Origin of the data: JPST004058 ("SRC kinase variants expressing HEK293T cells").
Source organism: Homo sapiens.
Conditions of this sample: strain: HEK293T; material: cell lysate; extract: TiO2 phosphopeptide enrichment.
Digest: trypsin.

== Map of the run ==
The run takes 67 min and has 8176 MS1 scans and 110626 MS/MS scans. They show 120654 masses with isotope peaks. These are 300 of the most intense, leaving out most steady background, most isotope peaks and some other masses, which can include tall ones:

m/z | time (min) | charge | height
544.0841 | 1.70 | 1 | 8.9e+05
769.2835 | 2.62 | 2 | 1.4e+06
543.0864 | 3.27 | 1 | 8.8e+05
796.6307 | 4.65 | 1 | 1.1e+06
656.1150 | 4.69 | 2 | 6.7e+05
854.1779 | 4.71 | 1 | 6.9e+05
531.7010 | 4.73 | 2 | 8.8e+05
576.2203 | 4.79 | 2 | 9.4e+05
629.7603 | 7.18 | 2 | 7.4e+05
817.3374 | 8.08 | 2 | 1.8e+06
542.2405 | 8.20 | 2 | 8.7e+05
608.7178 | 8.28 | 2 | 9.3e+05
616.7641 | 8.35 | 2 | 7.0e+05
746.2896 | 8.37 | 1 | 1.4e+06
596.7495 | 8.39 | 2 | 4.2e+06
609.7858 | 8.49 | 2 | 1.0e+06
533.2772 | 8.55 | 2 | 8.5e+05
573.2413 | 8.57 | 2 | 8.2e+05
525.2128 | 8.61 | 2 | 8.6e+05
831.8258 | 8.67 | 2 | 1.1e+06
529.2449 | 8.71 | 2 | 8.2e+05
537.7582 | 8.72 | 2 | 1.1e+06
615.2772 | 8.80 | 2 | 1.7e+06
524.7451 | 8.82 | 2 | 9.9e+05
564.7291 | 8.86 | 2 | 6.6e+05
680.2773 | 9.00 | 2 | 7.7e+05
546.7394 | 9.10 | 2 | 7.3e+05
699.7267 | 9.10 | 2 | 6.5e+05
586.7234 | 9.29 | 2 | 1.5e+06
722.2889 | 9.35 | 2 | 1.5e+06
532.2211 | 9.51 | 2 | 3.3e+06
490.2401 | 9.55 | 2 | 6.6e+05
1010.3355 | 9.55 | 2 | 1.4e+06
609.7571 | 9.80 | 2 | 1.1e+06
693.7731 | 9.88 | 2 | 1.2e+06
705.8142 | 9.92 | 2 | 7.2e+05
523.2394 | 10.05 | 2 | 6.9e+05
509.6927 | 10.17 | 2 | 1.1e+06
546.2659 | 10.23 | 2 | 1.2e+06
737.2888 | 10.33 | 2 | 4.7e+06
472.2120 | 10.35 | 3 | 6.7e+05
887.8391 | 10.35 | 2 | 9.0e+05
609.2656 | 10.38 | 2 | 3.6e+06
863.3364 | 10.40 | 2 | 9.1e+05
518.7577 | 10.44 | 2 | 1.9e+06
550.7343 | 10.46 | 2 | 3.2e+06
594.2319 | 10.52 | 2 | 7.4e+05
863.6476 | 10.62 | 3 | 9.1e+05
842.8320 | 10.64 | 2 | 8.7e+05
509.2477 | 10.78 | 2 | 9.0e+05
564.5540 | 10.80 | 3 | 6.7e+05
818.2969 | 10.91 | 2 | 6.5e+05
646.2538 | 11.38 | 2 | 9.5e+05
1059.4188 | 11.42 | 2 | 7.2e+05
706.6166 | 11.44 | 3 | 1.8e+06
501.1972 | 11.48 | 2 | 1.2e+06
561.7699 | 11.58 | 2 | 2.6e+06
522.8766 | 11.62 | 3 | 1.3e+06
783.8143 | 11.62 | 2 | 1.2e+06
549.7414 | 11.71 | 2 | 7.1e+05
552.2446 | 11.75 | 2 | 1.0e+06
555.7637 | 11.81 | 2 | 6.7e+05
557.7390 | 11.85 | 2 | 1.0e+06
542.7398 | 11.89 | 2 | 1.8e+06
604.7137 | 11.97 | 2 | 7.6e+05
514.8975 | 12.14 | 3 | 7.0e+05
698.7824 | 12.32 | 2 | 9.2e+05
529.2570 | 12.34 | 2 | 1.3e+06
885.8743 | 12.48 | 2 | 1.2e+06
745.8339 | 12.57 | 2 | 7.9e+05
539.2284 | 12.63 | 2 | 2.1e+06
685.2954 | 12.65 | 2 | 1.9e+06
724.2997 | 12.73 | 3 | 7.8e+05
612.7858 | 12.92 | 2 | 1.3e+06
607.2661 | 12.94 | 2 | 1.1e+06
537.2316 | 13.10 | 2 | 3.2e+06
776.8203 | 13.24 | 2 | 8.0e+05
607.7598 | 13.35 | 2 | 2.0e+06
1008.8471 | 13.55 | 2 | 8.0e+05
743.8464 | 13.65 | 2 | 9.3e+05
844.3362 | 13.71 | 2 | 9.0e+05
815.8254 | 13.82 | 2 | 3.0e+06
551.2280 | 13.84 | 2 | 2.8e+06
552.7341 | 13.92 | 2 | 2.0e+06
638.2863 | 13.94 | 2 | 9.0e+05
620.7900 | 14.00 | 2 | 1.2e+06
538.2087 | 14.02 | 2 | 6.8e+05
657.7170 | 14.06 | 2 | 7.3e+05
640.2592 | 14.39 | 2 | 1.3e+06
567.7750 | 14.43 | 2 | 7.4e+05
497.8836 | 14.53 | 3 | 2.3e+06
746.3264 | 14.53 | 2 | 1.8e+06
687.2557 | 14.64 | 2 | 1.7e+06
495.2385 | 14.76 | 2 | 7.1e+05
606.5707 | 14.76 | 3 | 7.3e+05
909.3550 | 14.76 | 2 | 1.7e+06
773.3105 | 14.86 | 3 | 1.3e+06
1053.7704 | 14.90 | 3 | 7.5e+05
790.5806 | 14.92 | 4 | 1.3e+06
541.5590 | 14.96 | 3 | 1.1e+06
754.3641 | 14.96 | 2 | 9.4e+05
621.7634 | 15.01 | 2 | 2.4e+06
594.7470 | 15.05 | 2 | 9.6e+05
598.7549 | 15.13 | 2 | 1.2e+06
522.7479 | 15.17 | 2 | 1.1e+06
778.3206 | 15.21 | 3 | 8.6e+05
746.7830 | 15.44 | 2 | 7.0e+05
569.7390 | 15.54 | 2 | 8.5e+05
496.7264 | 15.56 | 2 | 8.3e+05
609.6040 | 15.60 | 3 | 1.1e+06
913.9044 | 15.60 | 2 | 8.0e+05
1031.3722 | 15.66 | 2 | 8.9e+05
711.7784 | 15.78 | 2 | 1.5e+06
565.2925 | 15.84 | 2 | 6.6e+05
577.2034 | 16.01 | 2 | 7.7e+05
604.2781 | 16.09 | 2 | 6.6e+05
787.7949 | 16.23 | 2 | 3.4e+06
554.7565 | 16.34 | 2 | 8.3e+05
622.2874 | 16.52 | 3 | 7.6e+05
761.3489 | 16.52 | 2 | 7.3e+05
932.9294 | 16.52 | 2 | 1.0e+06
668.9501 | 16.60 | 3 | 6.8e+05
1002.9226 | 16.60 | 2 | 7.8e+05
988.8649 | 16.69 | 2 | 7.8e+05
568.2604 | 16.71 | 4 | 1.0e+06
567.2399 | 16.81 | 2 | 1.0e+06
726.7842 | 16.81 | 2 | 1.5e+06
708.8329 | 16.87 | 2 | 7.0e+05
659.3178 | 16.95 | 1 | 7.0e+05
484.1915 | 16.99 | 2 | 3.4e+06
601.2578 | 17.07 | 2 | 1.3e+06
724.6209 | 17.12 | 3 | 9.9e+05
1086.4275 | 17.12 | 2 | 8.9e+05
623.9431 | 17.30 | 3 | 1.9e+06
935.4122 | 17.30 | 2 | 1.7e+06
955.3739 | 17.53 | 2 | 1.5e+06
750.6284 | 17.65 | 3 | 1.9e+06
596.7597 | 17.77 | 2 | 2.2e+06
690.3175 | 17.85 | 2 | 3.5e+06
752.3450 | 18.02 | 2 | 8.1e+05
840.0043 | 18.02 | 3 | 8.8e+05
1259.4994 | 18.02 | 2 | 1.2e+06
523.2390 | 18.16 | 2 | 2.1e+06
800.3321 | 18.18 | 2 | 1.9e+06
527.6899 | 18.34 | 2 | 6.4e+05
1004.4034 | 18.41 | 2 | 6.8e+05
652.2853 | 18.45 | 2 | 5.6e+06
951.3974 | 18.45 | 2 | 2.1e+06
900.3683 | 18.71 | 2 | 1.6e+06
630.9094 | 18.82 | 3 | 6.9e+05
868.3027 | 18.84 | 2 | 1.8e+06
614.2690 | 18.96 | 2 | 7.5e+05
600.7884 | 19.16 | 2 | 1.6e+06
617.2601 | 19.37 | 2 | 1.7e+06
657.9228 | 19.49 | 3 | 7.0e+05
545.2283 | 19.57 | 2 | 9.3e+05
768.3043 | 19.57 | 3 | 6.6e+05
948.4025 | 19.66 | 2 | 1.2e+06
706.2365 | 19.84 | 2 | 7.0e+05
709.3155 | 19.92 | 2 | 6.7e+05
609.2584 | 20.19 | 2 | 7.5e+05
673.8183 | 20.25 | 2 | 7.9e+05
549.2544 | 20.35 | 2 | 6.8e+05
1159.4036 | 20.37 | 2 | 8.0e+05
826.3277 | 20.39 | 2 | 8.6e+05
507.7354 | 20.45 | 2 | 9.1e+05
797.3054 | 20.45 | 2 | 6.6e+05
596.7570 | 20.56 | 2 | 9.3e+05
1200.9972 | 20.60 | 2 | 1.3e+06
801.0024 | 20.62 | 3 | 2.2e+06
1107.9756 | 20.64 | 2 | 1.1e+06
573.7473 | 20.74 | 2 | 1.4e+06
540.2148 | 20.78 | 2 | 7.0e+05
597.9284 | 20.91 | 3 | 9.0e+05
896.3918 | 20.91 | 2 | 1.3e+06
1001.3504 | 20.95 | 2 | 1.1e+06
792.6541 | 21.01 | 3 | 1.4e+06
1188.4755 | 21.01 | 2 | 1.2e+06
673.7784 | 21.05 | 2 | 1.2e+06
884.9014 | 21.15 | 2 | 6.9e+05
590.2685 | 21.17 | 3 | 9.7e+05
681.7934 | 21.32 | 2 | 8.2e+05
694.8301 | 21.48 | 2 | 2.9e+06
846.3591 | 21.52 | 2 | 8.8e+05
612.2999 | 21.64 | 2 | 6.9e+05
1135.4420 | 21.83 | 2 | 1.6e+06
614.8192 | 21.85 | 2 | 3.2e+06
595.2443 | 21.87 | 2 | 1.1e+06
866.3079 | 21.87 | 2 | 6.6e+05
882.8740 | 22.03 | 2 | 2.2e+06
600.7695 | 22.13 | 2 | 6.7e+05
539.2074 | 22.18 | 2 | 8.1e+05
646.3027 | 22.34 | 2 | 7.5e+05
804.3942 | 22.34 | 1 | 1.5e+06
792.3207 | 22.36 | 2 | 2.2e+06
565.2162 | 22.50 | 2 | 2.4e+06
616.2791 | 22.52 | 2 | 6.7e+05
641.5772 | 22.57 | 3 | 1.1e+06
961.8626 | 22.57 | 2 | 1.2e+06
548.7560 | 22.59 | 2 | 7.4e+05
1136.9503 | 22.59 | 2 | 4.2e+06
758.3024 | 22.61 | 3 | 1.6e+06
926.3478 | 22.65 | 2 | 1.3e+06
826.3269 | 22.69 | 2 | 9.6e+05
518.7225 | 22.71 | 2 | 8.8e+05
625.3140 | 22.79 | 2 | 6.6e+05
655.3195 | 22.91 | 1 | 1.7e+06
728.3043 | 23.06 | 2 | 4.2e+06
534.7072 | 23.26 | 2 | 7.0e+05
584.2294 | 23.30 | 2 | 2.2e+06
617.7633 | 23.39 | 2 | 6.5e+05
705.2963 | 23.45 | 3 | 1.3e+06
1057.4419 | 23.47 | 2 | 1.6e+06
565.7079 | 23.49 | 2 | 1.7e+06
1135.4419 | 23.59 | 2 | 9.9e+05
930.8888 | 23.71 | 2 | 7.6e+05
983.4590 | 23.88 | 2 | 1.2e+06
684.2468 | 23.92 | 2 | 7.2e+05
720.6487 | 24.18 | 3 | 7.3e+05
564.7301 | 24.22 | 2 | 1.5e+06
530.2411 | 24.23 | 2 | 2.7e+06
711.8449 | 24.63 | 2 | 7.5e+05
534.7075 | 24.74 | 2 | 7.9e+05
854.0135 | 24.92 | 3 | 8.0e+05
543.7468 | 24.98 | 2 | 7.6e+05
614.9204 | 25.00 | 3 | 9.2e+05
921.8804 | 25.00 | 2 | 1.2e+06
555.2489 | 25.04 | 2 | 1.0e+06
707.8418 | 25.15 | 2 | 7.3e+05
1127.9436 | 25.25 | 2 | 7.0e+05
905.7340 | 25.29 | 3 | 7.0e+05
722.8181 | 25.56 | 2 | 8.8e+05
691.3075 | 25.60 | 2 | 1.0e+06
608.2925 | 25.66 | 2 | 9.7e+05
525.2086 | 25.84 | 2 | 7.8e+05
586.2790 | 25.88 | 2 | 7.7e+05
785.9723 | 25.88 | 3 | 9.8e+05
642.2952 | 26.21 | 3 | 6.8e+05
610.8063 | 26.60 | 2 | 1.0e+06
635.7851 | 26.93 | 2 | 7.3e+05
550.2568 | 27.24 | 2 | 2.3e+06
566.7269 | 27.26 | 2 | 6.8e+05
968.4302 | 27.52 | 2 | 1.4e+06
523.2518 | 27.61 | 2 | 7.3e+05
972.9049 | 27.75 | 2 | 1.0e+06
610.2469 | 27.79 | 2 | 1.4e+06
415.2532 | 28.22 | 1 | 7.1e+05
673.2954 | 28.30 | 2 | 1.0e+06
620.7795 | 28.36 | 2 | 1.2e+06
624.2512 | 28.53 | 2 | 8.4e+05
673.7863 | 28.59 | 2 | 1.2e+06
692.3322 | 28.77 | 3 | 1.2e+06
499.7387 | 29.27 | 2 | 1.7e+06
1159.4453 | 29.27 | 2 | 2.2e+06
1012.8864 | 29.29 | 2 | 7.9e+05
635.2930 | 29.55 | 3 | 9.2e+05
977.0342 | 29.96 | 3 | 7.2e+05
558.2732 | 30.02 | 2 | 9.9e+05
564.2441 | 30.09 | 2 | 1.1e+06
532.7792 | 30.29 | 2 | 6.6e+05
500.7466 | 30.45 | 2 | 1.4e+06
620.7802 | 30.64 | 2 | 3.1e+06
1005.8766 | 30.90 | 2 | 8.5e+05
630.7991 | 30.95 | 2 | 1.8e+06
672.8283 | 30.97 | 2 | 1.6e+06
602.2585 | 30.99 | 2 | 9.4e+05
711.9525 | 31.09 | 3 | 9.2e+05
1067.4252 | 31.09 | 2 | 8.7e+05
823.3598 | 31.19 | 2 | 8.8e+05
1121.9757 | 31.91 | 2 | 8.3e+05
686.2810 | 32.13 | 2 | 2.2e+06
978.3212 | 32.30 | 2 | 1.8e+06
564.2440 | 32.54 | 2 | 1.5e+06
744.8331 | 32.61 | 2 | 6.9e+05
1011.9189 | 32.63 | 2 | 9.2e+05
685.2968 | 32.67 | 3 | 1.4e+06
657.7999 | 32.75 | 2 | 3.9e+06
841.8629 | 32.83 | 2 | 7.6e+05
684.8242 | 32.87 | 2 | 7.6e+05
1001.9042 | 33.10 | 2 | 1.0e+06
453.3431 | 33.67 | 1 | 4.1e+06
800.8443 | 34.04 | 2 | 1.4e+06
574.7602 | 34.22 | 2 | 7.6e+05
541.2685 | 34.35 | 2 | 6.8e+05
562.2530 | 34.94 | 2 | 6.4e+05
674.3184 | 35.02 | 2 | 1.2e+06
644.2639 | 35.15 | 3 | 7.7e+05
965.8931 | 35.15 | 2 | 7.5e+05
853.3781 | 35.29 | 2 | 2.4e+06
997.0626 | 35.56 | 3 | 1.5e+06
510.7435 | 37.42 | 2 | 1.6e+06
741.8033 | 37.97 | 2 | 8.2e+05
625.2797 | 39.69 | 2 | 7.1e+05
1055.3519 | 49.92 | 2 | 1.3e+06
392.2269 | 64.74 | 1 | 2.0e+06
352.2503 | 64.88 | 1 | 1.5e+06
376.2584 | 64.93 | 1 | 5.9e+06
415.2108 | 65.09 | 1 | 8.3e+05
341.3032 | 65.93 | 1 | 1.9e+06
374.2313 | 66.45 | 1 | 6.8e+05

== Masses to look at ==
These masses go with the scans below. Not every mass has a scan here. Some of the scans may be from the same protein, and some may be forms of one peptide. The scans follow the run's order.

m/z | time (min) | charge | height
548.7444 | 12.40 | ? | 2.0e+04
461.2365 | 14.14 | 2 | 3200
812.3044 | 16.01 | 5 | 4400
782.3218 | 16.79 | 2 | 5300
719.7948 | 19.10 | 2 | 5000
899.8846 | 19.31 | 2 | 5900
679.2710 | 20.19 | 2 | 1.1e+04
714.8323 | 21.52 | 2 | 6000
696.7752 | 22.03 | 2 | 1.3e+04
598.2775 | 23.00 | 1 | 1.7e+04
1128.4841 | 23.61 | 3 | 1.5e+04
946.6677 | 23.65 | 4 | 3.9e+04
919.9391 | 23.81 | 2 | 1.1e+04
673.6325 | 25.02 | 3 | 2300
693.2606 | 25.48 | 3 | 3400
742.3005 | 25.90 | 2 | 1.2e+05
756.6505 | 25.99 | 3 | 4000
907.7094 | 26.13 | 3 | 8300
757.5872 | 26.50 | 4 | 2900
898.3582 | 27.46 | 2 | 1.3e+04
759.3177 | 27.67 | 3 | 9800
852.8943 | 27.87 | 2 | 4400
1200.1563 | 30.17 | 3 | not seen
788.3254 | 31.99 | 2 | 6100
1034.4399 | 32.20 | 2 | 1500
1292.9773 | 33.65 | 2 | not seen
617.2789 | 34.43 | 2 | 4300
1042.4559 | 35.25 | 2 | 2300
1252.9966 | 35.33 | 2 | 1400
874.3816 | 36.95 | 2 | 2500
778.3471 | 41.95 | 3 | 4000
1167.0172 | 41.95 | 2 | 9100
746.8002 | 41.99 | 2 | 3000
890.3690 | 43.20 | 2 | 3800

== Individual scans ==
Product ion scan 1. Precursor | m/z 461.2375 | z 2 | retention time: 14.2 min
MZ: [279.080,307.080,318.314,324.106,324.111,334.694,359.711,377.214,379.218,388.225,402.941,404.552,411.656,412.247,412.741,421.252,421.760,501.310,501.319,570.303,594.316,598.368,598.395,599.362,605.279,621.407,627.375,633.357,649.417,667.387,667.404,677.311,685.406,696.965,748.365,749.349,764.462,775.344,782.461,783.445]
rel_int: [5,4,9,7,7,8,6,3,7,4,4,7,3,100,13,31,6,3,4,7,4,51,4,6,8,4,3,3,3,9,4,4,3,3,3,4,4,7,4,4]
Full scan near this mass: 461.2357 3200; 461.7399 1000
Assignment: RS[+79.9663]PLAAAR (firm, 99%)
Matched peaks:
- y4, 388.23
- y5 +L, 501.31
- y6 +P, 598.37
- b2 +RS[+79.9663], 324.11
- b5 +PLA, 605.28
- y7-H3PO4, 667.39
- b2-NH3, 307.08
- parent-H3PO4++, 412.25

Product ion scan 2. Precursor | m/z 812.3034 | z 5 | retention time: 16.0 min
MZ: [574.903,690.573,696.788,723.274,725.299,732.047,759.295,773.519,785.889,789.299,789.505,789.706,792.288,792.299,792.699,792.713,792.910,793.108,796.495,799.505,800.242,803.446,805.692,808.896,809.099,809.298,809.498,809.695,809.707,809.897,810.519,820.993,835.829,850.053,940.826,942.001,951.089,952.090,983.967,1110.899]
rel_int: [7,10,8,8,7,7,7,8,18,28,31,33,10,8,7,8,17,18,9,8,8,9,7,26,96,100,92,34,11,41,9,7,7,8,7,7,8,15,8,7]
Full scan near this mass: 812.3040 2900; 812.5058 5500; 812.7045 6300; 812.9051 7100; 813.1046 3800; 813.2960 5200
Assignment: QKPES[+79.9663]DDDSDRENKGEDTEMQNDSFHSDS[+79.9663]HM[+15.9949]DR (speculative, 15%); alternatively QKPESDDDS[+79.9663]DRENKGEDTEMQNDSFHSDS[+79.9663]HM[+15.9949]DR (speculative, 10%); alternatively QKPES[+79.9663]DDDSDRENKGEDTEMQNDSFHS[+79.9663]DSHM[+15.9949]DR (speculative, 10%); alternatively QKPESDDDS[+79.9663]DRENKGEDTEMQNDSFHS[+79.9663]DSHM[+15.9949]DR (speculative, 5%); alternatively another sequence or form (tentative, 60%)
Matched peaks for the first candidate:
- y12-H3PO4++, 723.27
- parent-H3PO4^5, 792.70
- parent-CH4SO^5, 799.51
- parent-NH3^5, 808.90
- parent-NH3^5 isotope, 809.10
- parent-NH3^5 2nd isotope, 809.30
- parent-NH3^5 3rd isotope, 809.50

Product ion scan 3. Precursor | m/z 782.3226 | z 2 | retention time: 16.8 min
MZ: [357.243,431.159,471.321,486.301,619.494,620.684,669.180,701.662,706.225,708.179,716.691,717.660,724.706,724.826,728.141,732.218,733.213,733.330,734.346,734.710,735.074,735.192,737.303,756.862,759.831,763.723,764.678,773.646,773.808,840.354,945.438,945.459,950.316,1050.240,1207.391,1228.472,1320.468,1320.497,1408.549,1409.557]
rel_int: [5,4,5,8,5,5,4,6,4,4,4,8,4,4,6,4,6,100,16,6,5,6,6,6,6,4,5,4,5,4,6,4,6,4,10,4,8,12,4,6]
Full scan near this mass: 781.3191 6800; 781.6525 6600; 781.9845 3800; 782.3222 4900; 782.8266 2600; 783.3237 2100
Assignment: HQAS[+79.9663]DSENEELPK (speculative, 35%); alternatively another sequence or form (fair, 65%)
Matched peaks:
- y3 +LPK, 357.24
- y4 +E, 486.30
- y8, 945.46
- b6, 706.23
- b10, 1207.39
- b11 +L, 1320.47
- y12-H2O, 1408.55
- y12-NH3, 1409.56
- parent-H3PO4++, 733.33
- parent-NH3++, 773.81

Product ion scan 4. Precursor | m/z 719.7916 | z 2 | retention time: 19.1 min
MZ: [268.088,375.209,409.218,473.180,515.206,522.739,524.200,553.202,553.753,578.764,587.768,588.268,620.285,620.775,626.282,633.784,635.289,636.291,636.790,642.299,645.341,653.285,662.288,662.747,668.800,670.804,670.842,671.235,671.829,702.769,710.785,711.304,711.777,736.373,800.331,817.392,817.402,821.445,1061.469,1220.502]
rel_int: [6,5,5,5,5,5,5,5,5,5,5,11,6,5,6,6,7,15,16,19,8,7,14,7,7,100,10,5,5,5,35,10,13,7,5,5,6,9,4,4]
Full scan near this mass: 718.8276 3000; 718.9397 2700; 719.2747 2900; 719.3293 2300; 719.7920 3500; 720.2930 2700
Assignment: S[+79.9663]PNNEGDVHFSR (good, 90%)
Matched peaks:
- y3 +FSR, 409.22
- y5 +VH, 645.34
- y7 +GD, 817.39
- y10++ +NNE, 587.77
- y11++ +P, 636.29
- y10-H2O++, 578.76
- b5-H3PO4, 524.20
- parent-H3PO4++, 670.80
- parent-H2O++, 710.79
- y11++ isotope, 636.79

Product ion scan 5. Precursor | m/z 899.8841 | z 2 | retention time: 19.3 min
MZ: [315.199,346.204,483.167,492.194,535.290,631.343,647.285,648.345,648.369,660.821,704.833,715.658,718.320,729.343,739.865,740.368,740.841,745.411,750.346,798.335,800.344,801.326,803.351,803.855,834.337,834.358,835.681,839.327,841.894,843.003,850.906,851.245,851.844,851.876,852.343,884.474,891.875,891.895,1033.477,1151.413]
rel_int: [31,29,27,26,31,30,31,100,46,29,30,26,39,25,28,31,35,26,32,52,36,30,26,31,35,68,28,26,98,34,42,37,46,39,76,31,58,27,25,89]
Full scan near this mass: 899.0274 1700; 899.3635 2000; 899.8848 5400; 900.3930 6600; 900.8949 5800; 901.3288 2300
Assignment: AHPLTQPSS[+79.9663]PPNQC[+57.0215]AN (fair, 65%); alternatively AHPLTQPS[+79.9663]SPPNQC[+57.0215]AN (speculative, 15%); alternatively another sequence or form (speculative, 20%)
Matched peaks for the first candidate:
- y4, 492.19
- y7 +PPN, 800.34
- y10 +PSS[+79.9663], 1151.41
- b6, 648.35
- b13++, 718.32
- b14++ +C[+57.0215], 798.34
- parent-H3PO4++, 850.91

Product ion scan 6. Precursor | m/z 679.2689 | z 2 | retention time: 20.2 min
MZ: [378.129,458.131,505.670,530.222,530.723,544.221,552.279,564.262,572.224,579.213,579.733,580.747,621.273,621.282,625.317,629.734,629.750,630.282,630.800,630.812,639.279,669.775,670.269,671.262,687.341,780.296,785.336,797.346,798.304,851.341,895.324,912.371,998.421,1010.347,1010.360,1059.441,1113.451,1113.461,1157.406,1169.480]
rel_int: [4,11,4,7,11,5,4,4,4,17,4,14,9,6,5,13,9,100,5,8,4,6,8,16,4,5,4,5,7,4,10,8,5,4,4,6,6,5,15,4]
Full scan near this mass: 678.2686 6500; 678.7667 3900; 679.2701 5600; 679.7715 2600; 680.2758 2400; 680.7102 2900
Assignment: VTFDDHDS[+79.9663]VDK (firm, 99%)
Matched peaks:
- y6, 780.30
- y7 +D, 895.32
- y8 +D, 1010.35
- y8++, 505.67
- y9 +F, 1157.41
- y9++, 579.21
- y10++ +T, 629.73
- y7-H3PO4, 797.35
- y8-H3PO4, 912.37
- y9-H3PO4, 1059.44
- y9-H3PO4++, 530.22
- y10-H3PO4++, 580.75
- b9-H3PO4, 998.42
- b10-H3PO4, 1113.45
- parent-H3PO4++, 630.28
- parent-H2O++, 670.27
- internal FDD, 378.13

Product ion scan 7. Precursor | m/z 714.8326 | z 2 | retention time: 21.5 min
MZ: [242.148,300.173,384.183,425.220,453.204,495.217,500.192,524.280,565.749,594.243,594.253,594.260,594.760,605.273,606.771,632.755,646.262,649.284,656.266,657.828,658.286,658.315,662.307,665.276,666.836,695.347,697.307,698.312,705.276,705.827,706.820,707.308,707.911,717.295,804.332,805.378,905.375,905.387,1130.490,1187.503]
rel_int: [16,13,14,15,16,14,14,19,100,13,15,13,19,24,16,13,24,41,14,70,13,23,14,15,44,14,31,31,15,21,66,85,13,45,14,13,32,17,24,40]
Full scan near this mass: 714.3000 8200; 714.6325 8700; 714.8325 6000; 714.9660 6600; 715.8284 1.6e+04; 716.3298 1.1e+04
Assignment: LQGPQTSAEVY[+79.9663]R (firm, 99%)
Matched peaks:
- y4, 646.26
- y5 +A, 717.30
- y6 +S, 804.33
- y7 +T, 905.38
- y9 +PQ, 1130.49
- y9++, 565.75
- y10 +G, 1187.50
- y10++, 594.26
- y11++ +Q, 658.29
- b2 +LQ, 242.15
- b5 +GPQ, 524.28
- y3-NH3, 500.19
- y11-H2O++, 649.28
- b7-NH3, 695.35
- parent-H2O++, 705.83

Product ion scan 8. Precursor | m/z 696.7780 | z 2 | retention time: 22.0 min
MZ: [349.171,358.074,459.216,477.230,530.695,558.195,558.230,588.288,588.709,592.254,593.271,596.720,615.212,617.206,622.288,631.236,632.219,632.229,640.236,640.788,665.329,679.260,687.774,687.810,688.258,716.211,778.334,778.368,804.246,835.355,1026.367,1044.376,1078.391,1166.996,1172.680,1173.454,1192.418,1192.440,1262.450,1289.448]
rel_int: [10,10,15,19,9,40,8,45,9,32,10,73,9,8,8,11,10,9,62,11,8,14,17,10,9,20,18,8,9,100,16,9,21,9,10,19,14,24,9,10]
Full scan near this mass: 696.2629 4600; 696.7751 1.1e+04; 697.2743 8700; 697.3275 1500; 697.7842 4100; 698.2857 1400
Assignment: ISNY[+79.9663]GWDQSDK (firm, 99%)
Matched peaks:
- y3 +SDK, 349.17
- y4 +Q, 477.23
- y5 +D, 592.25
- y6 +W, 778.33
- y7 +G, 835.36
- y8 +Y[+79.9663], 1078.39
- y9 +N, 1192.44
- y9++, 596.72
- y10++ +S, 640.24
- b4, 558.20
- b5 +G, 615.21
- b8 +WDQ, 1044.38
- y4-H2O, 459.22
- y8-H2O++, 530.70
- y10-NH3, 1262.45
- y10-H2O++, 631.24
- b8-H2O, 1026.37
- parent-H2O++, 687.77
- parent-NH3++, 688.26

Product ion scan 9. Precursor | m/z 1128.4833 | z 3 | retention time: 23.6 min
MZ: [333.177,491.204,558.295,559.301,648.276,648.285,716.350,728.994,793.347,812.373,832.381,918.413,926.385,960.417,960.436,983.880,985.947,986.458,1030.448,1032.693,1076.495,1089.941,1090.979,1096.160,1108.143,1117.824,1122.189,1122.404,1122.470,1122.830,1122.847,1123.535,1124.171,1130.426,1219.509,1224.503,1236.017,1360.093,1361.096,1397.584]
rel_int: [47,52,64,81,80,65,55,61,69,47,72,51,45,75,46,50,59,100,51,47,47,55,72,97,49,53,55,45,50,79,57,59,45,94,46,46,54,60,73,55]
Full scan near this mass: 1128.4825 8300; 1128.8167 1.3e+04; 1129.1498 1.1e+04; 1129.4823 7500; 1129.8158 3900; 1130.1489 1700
Assignment: REESPM[+15.9949]DVDQPS[+79.9663]PSAQDTQSIASDGTPQGEK (speculative, 30%); alternatively REESPM[+15.9949]DVDQPSPSAQDTQS[+79.9663]IASDGTPQGEK (speculative, 10%); alternatively REESPM[+15.9949]DVDQPSPS[+79.9663]AQDTQSIASDGTPQGEK (speculative, 10%); alternatively another sequence or form (tentative, 50%)
Matched peaks for the first candidate:
- y3 +GEK, 333.18
- y5 +PQ, 558.30
- y7 +GT, 716.35
- y9 +SD, 918.41
- y21++, 1090.98
- b8, 960.42
- b22-H2O++, 1224.50
- parent-H2O+++, 1122.47

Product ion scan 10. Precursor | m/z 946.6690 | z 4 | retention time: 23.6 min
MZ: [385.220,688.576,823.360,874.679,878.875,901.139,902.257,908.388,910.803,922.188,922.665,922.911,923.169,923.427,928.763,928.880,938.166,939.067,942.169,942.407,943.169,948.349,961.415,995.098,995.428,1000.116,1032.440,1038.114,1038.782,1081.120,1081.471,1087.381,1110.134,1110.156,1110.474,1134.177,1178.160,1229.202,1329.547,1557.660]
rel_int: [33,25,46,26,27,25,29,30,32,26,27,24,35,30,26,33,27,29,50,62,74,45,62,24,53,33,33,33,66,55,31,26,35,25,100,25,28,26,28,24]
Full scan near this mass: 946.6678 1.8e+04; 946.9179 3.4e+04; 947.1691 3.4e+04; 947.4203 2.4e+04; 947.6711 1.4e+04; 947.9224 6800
Assignment: VGVEASEET[+79.9663]PQTSSSSARPGTPSDHQSQEASQFER (speculative, 20%); alternatively VGVEAS[+79.9663]EETPQTSSSSARPGTPSDHQSQEASQFER (speculative, 10%); alternatively VGVEASEETPQTSSSSARPGT[+79.9663]PSDHQSQEASQFER (speculative, 5%); alternatively another sequence or form (fair, 65%)
Matched peaks for the first candidate:
- y9, 1081.47
- y14++, 823.36
- y27+++, 995.10
- y28+++ +E, 1038.11
- y29+++ +E, 1081.12
- y30+++ +S, 1110.13
- b18++, 942.41
- parent-H3PO4++++, 922.19
- parent-H2O++++, 942.17
- y27+++ isotope, 995.43
- y30+++ isotope, 1110.47

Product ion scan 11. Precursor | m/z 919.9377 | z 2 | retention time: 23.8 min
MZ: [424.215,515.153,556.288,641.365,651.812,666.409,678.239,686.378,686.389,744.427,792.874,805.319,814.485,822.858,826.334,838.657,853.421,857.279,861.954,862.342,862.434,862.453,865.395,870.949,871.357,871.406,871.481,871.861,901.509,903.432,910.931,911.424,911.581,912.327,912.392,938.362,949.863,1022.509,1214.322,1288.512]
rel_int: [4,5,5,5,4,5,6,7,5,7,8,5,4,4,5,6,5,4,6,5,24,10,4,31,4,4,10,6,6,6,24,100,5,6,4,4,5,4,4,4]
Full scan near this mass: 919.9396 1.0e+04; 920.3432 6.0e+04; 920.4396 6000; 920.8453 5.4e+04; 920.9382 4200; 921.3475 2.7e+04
Assignment: QQSIAGS[+79.9663]ADSKPIDVSR (tentative, 40%); alternatively QQS[+79.9663]IAGSADSKPIDVSR (speculative, 20%); alternatively another sequence or form (tentative, 40%)
Matched peaks for the first candidate:
- y6, 686.38
- y7 +K, 814.49
- y8 +S, 901.51
- b9, 938.36
- b8-H2O, 805.32
- parent-H3PO4++, 870.95
- parent-H2O++, 910.93
- parent-NH3++, 911.42

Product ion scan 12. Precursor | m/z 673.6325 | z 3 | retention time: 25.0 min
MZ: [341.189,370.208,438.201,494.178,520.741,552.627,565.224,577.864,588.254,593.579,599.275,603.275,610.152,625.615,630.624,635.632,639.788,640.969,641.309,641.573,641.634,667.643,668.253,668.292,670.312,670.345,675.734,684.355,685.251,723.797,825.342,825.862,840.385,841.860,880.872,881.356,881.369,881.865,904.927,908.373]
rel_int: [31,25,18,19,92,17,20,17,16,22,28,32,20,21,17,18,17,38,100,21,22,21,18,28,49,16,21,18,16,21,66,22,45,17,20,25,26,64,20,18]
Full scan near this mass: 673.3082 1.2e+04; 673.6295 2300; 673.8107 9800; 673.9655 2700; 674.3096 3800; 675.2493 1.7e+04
Assignment: IQQWQQS[+79.9663]PC[+57.0215]IAEEHGK (firm, 99%)
Matched peaks:
- y3 +HGK, 341.19
- y5 +EE, 599.28
- y6 +A, 670.31
- y9++ +PC[+57.0215]I, 520.74
- y13++, 825.34
- b3 +IQQ, 370.21
- b5 +WQ, 684.36
- b14++, 908.37
- y12-NH3++, 723.80
- y14-H3PO4++, 840.39
- y14-NH3++, 880.87
- parent-H3PO4+++, 640.97
- y14-NH3++ isotope, 881.37

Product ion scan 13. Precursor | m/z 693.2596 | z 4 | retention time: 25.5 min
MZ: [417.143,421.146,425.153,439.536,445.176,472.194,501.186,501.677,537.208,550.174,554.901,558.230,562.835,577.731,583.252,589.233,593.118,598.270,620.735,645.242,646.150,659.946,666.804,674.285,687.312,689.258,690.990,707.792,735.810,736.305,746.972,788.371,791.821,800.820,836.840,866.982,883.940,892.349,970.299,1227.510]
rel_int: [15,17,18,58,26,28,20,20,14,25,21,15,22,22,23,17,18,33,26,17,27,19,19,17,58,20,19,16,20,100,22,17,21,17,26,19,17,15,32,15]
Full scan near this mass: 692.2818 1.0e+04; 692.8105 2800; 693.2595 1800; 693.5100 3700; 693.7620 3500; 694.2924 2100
Assignment: DGDEKT[+79.9663]DEEAEGPYSDNEMLT[+79.9663]HK (tentative, 50%); alternatively DGDEKT[+79.9663]DEEAEGPYS[+79.9663]DNEMLTHK (speculative, 25%); alternatively DGDEKT[+79.9663]DEEAEGPY[+79.9663]SDNEMLTHK (speculative, 10%)
Matched peaks for the first candidate:
- y9++, 577.73
- y11++ +PY, 707.79
- y11+++, 472.19
- y12++ +G, 736.31
- y13++ +E, 800.82
- b8, 970.30
- b9++ +E, 550.17
- y12-H3PO4++, 687.31
- y13-H2O++, 791.82
- y15-NH3++, 892.35
- b9-H3PO4++, 501.19

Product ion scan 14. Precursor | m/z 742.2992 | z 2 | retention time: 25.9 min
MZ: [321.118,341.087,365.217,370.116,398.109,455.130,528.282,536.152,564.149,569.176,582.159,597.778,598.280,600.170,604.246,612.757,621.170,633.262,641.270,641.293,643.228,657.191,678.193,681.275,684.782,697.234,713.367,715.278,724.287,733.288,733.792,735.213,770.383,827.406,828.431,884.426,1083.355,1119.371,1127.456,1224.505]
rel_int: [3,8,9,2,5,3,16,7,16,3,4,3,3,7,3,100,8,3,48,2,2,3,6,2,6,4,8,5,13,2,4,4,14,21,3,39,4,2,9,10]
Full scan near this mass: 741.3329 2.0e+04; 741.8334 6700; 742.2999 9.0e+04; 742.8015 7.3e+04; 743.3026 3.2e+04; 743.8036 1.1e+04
Assignment: unidentified

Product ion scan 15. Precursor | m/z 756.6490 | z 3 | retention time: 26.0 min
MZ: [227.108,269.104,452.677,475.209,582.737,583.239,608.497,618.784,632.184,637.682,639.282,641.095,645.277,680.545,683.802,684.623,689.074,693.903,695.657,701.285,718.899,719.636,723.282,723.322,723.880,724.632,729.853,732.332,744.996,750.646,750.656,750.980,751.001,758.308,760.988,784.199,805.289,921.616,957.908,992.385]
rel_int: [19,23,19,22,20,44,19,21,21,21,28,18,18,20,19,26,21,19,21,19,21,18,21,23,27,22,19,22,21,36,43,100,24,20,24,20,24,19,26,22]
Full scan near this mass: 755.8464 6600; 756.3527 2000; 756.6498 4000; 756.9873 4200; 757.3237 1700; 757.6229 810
Assignment: ESHGKPGEY[+79.9663]VLSVY[+79.9663]SDGQR (good, 85%); alternatively another sequence or form (speculative, 15%)
Matched peaks:
- y6, 805.29
- y7++ +V, 452.68
- y16++, 957.91
- y17+++ +H, 684.62
- b10++, 582.74
- b11++ +L, 639.28
- b13++ +SV, 732.33
- b13-H2O++, 723.32
- parent-H2O+++, 750.65
- parent-NH3+++, 750.98

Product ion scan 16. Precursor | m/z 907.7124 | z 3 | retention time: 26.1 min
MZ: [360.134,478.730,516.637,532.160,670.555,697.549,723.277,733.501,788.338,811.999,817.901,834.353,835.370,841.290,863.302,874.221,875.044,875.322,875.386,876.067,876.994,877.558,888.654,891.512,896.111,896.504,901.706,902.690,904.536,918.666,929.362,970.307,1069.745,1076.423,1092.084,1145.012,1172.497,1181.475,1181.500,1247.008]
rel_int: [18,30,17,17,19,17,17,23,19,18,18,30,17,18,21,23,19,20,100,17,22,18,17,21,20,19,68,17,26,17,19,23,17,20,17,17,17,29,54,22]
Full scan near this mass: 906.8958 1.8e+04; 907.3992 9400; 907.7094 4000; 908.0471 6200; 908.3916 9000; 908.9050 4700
Assignment: TEEPLGS[+79.9663]PHPSGTVES[+79.9663]PGEGPQDTR (tentative, 45%); alternatively TEEPLGSPHPS[+79.9663]GTVES[+79.9663]PGEGPQDTR (speculative, 5%); alternatively another sequence or form (tentative, 50%)
Matched peaks for the first candidate:
- y9++, 478.73
- y20++, 1076.42
- y22++ +PL, 1181.50
- b3 +TEE, 360.13
- y22-H2O++, 1172.50
- b16-H3PO4++, 834.35
- parent-H3PO4+++, 875.04
- parent-H2O+++, 901.71

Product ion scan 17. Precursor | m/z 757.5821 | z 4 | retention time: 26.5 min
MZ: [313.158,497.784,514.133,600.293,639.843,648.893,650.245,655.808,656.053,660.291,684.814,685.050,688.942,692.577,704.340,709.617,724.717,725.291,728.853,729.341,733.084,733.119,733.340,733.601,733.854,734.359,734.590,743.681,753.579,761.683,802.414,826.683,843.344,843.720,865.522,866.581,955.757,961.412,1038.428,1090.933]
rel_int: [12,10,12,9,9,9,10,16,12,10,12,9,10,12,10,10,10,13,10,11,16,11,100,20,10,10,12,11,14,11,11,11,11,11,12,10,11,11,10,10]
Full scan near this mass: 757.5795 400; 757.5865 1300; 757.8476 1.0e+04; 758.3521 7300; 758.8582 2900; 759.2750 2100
Assignment: Y[+79.9663]EHANDDKSSLKS[+79.9663]DPEGENIHAGLLK (speculative, 15%); alternatively YEHANDDKS[+79.9663]SLKS[+79.9663]DPEGENIHAGLLK (speculative, 10%); alternatively YEHANDDKSS[+79.9663]LKS[+79.9663]DPEGENIHAGLLK (speculative, 10%); alternatively Y[+79.9663]EHANDDKSS[+79.9663]LKSDPEGENIHAGLLK (speculative, 10%); alternatively another sequence or form (tentative, 55%)
Matched peaks for the first candidate:
- y8, 865.52
- y9++ +E, 497.78
- parent-H3PO4++++, 733.08

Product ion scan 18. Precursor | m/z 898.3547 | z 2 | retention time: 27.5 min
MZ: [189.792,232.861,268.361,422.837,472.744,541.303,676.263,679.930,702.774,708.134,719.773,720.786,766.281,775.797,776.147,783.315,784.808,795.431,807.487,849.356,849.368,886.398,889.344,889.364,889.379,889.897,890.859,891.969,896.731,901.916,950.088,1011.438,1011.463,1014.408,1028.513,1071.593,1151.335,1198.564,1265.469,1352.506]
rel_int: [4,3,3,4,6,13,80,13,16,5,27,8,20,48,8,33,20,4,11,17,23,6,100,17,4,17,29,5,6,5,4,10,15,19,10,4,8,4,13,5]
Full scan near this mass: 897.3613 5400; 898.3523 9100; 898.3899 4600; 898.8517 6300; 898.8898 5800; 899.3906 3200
Assignment: EVESPY[+79.9663]EVHDY[+79.9663]IR (good, 90%)
Matched peaks:
- y5, 783.32
- y7 +EV, 1011.44
- y9++ +PY[+79.9663], 676.26
- y10++ +S, 719.77
- b10, 1265.47
- y5-NH3, 766.28
- parent-H3PO4++, 849.37
- parent-H2O++, 889.34

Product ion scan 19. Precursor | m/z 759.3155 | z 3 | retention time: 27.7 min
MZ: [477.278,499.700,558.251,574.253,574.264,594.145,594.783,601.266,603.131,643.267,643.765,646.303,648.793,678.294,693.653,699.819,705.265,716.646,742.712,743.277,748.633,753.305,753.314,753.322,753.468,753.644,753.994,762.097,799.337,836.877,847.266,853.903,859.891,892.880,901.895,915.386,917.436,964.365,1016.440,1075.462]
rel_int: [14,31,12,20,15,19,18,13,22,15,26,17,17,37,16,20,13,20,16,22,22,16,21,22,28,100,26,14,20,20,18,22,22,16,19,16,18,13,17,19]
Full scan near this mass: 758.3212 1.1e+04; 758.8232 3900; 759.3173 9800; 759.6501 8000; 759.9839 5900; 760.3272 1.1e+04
Assignment: EDTEEHHLRDY[+79.9663]FEQYGK (fair, 65%); alternatively EDTEEHHLRDYFEQY[+79.9663]GK (speculative, 25%)
Matched peaks for the first candidate:
- y9++, 643.27
- y10++ +L, 699.82
- y12++ +HH, 836.88
- y15++ +TEE, 1016.44
- b9++, 574.26
- b11++ +DY[+79.9663], 753.31
- y13-NH3++, 892.88
- parent-H2O+++, 753.31
- parent-NH3+++, 753.64

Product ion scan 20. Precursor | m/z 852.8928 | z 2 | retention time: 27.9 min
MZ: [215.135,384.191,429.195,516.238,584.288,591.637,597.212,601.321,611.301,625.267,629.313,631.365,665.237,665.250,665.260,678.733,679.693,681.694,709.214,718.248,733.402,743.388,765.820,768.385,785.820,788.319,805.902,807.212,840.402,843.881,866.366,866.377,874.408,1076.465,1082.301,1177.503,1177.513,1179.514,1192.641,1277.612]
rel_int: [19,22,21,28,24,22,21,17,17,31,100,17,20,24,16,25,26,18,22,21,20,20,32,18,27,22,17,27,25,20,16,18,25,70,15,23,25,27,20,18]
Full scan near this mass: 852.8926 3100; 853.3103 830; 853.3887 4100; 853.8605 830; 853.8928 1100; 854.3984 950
Assignment: LEGEVTPNSLSTSY[+79.9663]K (good, 90%)
Matched peaks:
- y5, 665.25
- y9, 1076.47
- y10 +T, 1177.51
- b4, 429.20
- b6 +VT, 629.31
- b8 +PN, 840.40
- b6-H2O, 611.30
- a2, 215.14
- a6, 601.32
- parent-H2O++, 843.88

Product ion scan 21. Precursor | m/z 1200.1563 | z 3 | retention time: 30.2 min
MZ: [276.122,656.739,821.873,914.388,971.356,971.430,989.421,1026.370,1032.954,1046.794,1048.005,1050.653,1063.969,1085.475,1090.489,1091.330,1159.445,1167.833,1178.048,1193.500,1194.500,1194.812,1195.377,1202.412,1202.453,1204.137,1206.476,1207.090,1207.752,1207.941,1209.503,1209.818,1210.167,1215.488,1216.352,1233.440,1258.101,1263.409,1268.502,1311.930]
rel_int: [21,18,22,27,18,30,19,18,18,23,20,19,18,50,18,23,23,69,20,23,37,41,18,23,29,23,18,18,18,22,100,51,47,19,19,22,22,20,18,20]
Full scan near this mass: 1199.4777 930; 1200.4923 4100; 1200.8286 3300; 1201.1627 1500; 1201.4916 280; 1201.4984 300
Assignment: SNDSTEQNLSDGT[+79.9663]PMPDSYPTTPSSTDAATSESK (speculative, 20%); alternatively SNDSTEQNLS[+79.9663]DGTPMPDSYPTTPSSTDAATSESK (speculative, 20%); alternatively S[+79.9663]NDSTEQNLSDGTPMPDSYPTTPSSTDAATSESK (speculative, 10%); alternatively another sequence or form (tentative, 50%)
Matched peaks for the first candidate:
- y16++, 821.87
- y19++ +PDS, 971.43
- y21++ +PM, 1085.48
- b9, 989.42
- y18-NH3++, 914.39
- parent-NH3+++, 1194.50

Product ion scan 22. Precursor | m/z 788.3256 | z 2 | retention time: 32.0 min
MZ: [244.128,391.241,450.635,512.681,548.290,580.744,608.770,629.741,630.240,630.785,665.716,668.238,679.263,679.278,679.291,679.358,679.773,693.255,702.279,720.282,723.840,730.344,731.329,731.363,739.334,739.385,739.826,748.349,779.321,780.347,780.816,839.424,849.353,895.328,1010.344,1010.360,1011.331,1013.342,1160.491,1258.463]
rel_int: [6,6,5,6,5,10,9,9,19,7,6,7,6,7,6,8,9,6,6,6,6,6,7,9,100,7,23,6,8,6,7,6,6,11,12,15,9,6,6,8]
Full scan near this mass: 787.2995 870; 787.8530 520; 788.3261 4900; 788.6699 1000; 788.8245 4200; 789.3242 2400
Compared with scan 6, this peptide measures about 218.11 Da heavier. Recurring here: that scan's y7, y8 and y10++.
Assignment: AFVTFDDHDS[+79.9663]VDK (fair, 80%); alternatively another sequence or form (speculative, 20%)
Matched peaks:
- y7, 895.33
- y8 +D, 1010.34
- y10 +TF, 1258.46
- y10++, 629.74
- y11++ +V, 679.26
- y2-H2O, 244.13
- y10-H3PO4, 1160.49
- y10-H3PO4++, 580.74
- b5-H2O, 548.29
- b11-H3PO4++, 608.77
- parent-H3PO4++, 739.33
- parent-H2O++, 779.32

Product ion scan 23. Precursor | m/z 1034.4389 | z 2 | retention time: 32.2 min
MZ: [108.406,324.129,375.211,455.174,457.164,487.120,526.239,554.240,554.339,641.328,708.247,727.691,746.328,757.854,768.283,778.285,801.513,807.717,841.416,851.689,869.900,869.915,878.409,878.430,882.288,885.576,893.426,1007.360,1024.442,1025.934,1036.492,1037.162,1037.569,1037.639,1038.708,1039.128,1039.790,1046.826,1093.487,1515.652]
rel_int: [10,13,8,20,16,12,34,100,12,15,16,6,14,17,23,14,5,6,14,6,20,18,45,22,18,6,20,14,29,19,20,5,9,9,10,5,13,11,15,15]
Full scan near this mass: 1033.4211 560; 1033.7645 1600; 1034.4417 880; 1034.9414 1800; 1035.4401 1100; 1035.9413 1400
Assignment: DHAMVPLEEAAQEY[+79.9663]QEK (good, 90%)
Matched peaks:
- b3 +DHA, 324.13
- b4 +M, 455.17
- b5 +V, 554.24
- b8 +PLE, 893.43
- b10 +EA, 1093.49
- parent-NH3++, 1025.93

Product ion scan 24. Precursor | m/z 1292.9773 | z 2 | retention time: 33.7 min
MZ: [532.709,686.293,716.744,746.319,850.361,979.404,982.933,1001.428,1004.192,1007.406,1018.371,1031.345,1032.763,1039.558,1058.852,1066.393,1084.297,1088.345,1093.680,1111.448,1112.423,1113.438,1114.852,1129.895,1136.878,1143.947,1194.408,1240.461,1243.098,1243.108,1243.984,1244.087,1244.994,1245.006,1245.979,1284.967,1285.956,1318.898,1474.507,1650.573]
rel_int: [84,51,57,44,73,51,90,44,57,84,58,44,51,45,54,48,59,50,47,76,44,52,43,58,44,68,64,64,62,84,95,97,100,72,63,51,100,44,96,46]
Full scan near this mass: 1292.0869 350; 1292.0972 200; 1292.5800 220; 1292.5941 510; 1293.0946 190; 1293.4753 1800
Assignment: TVIEY[+79.9663]YSAS[+79.9663]NGEPDEDAYDMR (speculative, 20%); alternatively TVIEYY[+79.9663]SAS[+79.9663]NGEPDEDAYDMR (speculative, 15%); alternatively TVIEY[+79.9663]Y[+79.9663]SASNGEPDEDAYDMR (speculative, 15%); alternatively T[+79.9663]VIEYYSAS[+79.9663]NGEPDEDAYDMR (speculative, 10%); alternatively another sequence or form (tentative, 40%)
Matched peaks for the first candidate:
- y9, 1111.45
- y10 +E, 1240.46
- b5, 686.29
- b8 +YSA, 1007.41
- b12, 1474.51
- y19-H3PO4++, 1143.95
- parent-H3PO4++, 1243.98

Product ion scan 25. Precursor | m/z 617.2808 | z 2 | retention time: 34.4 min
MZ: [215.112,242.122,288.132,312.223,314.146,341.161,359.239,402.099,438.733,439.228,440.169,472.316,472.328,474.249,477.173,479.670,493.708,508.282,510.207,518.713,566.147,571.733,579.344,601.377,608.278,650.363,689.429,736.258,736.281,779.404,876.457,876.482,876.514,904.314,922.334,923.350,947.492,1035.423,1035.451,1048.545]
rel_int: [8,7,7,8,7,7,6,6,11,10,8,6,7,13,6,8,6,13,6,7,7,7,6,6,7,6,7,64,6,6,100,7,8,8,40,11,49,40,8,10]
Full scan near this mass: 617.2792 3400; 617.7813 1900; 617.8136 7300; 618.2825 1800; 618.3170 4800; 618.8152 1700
Assignment: VVLWGSDY[+79.9663]SK (good, 90%)
Matched peaks:
- y3 +Y[+79.9663]SK, 477.17
- y6 +GSD, 736.26
- y7 +W, 922.33
- y8 +L, 1035.42
- b3 +VVL, 312.22
- y7-H2O, 904.31
- parent-H2O++, 608.28
Probable second peptide in the scan: WTAPEAALYGR [z=2] - b2 288.13, y6 650.36, y7 779.40, y8 876.46, y9 947.49, y10 1048.55

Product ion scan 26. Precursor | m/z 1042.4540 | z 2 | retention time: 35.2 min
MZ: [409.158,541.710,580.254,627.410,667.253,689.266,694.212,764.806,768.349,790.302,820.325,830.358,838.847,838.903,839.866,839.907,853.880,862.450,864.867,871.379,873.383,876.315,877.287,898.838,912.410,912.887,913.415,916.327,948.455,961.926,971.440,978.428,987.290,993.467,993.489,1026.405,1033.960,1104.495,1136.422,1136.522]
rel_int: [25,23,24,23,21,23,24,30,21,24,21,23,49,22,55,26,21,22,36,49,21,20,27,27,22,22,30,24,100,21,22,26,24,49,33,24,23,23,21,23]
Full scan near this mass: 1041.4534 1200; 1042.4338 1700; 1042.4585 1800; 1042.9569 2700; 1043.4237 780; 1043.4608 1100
Assignment: GSDALSETSSVS[+79.9663]HIEDLEK (tentative, 50%); alternatively another sequence or form (tentative, 50%)
Matched peaks:
- y13-H2O++, 768.35
- y17-NH3++, 961.93
- b9-H2O, 830.36
- parent-H3PO4++, 993.47
- parent-NH3++, 1033.96

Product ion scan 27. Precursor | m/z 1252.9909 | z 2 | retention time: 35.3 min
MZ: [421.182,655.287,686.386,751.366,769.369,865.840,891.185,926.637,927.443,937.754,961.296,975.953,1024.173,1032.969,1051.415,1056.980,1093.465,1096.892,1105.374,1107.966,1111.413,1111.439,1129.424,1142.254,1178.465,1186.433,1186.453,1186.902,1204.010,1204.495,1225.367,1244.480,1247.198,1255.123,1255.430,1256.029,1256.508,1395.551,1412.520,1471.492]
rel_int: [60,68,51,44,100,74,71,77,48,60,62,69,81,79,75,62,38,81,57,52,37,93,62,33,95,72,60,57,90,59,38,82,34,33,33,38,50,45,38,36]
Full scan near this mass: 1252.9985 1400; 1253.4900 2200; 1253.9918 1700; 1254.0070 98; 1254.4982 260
Assignment: TVIEYYSAS[+79.9663]NGEPDEDAYDMR (fair, 75%); alternatively TVIEYYS[+79.9663]ASNGEPDEDAYDMR (speculative, 10%); alternatively another sequence or form (speculative, 15%)
Matched peaks for the first candidate:
- y3 +DMR, 421.18
- y5 +AY, 655.29
- y9, 1111.44
- b6, 769.37
- b8 +SA, 927.44
- b6-H2O, 751.37
- parent-H3PO4++, 1204.01
- parent-NH3++, 1244.48

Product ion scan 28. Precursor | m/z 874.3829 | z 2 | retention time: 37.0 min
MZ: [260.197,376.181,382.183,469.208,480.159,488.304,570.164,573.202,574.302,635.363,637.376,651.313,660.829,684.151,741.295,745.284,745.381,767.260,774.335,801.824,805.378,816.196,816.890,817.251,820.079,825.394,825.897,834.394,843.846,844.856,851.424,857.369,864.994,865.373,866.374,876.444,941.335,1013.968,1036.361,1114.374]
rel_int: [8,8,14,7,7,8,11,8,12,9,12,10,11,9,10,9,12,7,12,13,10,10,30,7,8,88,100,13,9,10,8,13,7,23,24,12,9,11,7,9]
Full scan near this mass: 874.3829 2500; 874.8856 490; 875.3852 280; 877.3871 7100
Assignment: no confident match

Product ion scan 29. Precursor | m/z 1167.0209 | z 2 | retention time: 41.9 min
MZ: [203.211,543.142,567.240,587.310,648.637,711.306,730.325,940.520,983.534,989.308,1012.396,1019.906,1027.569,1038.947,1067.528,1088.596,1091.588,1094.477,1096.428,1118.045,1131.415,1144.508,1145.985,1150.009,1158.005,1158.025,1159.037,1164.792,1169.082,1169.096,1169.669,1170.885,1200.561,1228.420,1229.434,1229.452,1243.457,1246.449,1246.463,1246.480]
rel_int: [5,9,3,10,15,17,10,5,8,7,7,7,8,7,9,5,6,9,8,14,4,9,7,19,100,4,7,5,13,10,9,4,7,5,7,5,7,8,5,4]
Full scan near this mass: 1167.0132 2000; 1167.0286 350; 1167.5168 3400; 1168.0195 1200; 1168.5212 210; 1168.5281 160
Assignment: EKPSY[+79.9663]DTETDPSEGLMNVLK (tentative, 55%); alternatively another sequence or form (tentative, 45%)
Matched peaks:
- b9, 1131.42
- b10 +D, 1246.45
- y5-NH3, 587.31
- b10-H2O, 1228.42
- b10-NH3, 1229.43
- parent-H3PO4++, 1118.05
- parent-H2O++, 1158.01

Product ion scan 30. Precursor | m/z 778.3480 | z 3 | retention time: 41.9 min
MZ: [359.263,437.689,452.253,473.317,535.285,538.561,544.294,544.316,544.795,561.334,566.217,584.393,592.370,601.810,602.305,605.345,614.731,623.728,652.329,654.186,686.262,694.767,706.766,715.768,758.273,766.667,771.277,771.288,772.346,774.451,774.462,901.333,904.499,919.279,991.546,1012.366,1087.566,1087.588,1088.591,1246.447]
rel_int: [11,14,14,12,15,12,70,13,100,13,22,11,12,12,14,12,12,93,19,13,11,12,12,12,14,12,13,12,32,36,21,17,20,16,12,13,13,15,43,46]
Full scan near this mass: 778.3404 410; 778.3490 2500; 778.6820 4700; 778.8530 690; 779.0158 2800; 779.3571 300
Assignment: EKPSY[+79.9663]DTETDPSEGLMNVLK (good, 90%)
Matched peaks:
- y3 +VLK, 359.26
- y4 +N, 473.32
- y7 +GLM, 774.45
- y8++ +E, 452.25
- y10 +PS, 1087.59
- y10++, 544.29
- y11++ +D, 601.81
- y12++ +T, 652.33
- b7, 901.33
- b9++ +ET, 566.22
- b10 +D, 1246.45
- b10++, 623.73
- b12++ +PS, 715.77
- y10-H2O++, 535.29
- b8-H2O, 1012.37
- b10-H2O++, 614.73
- b12-H2O++, 706.77
- b13-H2O++, 771.29
- parent-H2O+++, 772.35

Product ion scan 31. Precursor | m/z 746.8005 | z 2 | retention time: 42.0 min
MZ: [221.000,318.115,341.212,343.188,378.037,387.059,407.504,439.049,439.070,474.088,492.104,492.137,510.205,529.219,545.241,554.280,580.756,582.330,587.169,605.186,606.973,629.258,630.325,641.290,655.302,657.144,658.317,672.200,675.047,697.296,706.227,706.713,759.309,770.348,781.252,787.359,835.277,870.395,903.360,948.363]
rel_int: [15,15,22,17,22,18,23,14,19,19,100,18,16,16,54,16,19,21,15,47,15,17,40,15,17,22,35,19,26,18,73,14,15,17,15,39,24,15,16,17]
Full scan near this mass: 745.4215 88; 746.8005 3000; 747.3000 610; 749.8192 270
Assignment: LNMGEIETLDDY[+79.9663] (good, 90%)
Matched peaks:
- y3 +DDY[+79.9663], 492.10
- y4 +L, 605.19
- y5 +T, 706.23
- y6 +E, 835.28
- y7 +I, 948.36
- b5, 545.24
- b6 +I, 658.32
- b7 +E, 787.36
- y3-H2O, 474.09
- y4-H2O, 587.17
- b6-NH3, 641.29
- b7-NH3, 770.35
- b8-H2O, 870.40
- a6, 630.33

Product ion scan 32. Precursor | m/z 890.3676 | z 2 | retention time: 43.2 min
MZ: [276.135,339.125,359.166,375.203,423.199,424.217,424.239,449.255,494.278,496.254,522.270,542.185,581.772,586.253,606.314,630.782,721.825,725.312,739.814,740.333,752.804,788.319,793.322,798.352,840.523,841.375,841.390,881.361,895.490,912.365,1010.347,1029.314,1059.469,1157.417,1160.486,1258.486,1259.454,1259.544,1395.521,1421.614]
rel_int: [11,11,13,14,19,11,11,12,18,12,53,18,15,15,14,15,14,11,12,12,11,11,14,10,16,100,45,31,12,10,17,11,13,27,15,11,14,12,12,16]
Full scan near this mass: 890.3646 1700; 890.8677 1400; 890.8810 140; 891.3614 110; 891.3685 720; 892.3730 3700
Assignment: GFAFVTFDDHDS[+79.9663]VDK (good, 90%)
Matched peaks:
- y8, 1010.35
- y9 +F, 1157.42
- y12++ +FVT, 752.80
- y13++ +A, 788.32
- b3 +GFA, 276.14
- b4 +F, 423.20
- b5 +V, 522.27
- y8-H3PO4, 912.37
- y10-H3PO4, 1160.49
- y11-H3PO4, 1259.54
- a5, 494.28
- parent-H3PO4++, 841.38
- parent-H2O++, 881.36

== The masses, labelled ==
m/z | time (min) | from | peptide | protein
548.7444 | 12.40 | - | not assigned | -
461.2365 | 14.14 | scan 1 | RS[+79.9663]PLAAAR | KLRG2
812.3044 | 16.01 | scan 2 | QKPES[+79.9663]DDDSDRENKGEDTEMQNDSFHSDS[+79.9663]HM[+15.9949]DR (only a guess) | IWS1, if the peptide is right
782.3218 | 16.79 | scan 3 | HQAS[+79.9663]DSENEELPK (only a guess) | IWS1, if the peptide is right
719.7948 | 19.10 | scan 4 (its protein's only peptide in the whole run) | S[+79.9663]PNNEGDVHFSR | ZBTB38 (rests on one peptide)
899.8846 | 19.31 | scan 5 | AHPLTQPSS[+79.9663]PPNQC[+57.0215]AN (uncertain) | TET1, if the peptide is right
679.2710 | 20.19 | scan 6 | VTFDDHDS[+79.9663]VDK | HNRNPA1 (or a close relative)
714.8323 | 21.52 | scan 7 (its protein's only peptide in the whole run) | LQGPQTSAEVY[+79.9663]R | GPD1L (rests on one peptide)
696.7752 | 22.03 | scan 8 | ISNY[+79.9663]GWDQSDK | CACYBP
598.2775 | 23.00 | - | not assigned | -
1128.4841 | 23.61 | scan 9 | REESPM[+15.9949]DVDQPS[+79.9663]PSAQDTQSIASDGTPQGEK (only a guess) | HUWE1, if the peptide is right
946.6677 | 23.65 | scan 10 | VGVEASEET[+79.9663]PQTSSSSARPGTPSDHQSQEASQFER (only a guess) | GIGYF2, if the peptide is right
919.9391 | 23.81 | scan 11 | QQSIAGS[+79.9663]ADSKPIDVSR (only a guess) | AIMP1, if the peptide is right
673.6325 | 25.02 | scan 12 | IQQWQQS[+79.9663]PC[+57.0215]IAEEHGK | CXXC1
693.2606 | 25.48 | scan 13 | DGDEKT[+79.9663]DEEAEGPYSDNEMLT[+79.9663]HK (site uncertain) | REEP3
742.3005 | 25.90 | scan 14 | not assigned | -
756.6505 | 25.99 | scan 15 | ESHGKPGEY[+79.9663]VLSVY[+79.9663]SDGQR | FER
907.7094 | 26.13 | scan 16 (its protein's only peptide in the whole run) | TEEPLGS[+79.9663]PHPSGTVES[+79.9663]PGEGPQDTR (only a guess) | ZNF446, if the peptide is right (rests on one peptide)
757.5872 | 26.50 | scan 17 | Y[+79.9663]EHANDDKSSLKS[+79.9663]DPEGENIHAGLLK (only a guess) | PDXDC1, if the peptide is right
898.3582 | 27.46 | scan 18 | EVESPY[+79.9663]EVHDY[+79.9663]IR | GIGYF2
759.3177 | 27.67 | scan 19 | EDTEEHHLRDY[+79.9663]FEQYGK (site uncertain) | HNRNPA1 (or a close relative)
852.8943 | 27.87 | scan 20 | LEGEVTPNSLSTSY[+79.9663]K | ANKHD1
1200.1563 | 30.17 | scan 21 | SNDSTEQNLSDGT[+79.9663]PMPDSYPTTPSSTDAATSESK (only a guess) | HUWE1, if the peptide is right
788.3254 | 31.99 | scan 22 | AFVTFDDHDS[+79.9663]VDK (uncertain) | HNRNPA1 (or a close relative), if the peptide is right
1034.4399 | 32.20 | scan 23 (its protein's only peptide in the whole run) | DHAMVPLEEAAQEY[+79.9663]QEK | TRIM21 (rests on one peptide)
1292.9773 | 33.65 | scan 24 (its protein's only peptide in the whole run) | TVIEY[+79.9663]YSAS[+79.9663]NGEPDEDAYDMR (only a guess) | NAA20, if the peptide is right (rests on one peptide)
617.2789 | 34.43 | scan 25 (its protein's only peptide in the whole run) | VVLWGSDY[+79.9663]SK | EML2 (rests on one peptide)
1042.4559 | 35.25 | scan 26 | GSDALSETSSVS[+79.9663]HIEDLEK (uncertain) | PDXDC1, if the peptide is right
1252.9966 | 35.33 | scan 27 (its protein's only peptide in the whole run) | TVIEYYSAS[+79.9663]NGEPDEDAYDMR (site uncertain) | NAA20 (rests on one peptide)
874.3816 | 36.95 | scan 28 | not assigned | -
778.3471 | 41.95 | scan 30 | EKPSY[+79.9663]DTETDPSEGLMNVLK | CACYBP
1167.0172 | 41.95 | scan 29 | EKPSY[+79.9663]DTETDPSEGLMNVLK (uncertain) | CACYBP, if the peptide is right
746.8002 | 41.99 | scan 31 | LNMGEIETLDDY[+79.9663] | GIGYF2
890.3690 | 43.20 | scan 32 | GFAFVTFDDHDS[+79.9663]VDK | HNRNPA1 (or a close relative)

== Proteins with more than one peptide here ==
- Scans 6, 19 and 32: 3 peptides of Heterogeneous nuclear ribonucleoprotein A1 (HNRNPA1, P09651). These scans cover residues 114-130 and 147-161 of its 372 residues. Each could also come from a close relative. Scan 22 may belong here too.
- Scans 8 and 30: 2 peptides of Calcyclin-binding protein (CACYBP, Q9HB71). These scans cover residues 75-85 and 177-196 of its 228 residues. Scan 29 may belong here too.
- Scans 18 and 31: 2 peptides of GRB10-interacting GYF protein 2 (GIGYF2, Q6Y7W6). These scans cover residues 1163-1175 and 1288-1299 of its 1299 residues. Scan 10 may belong here too.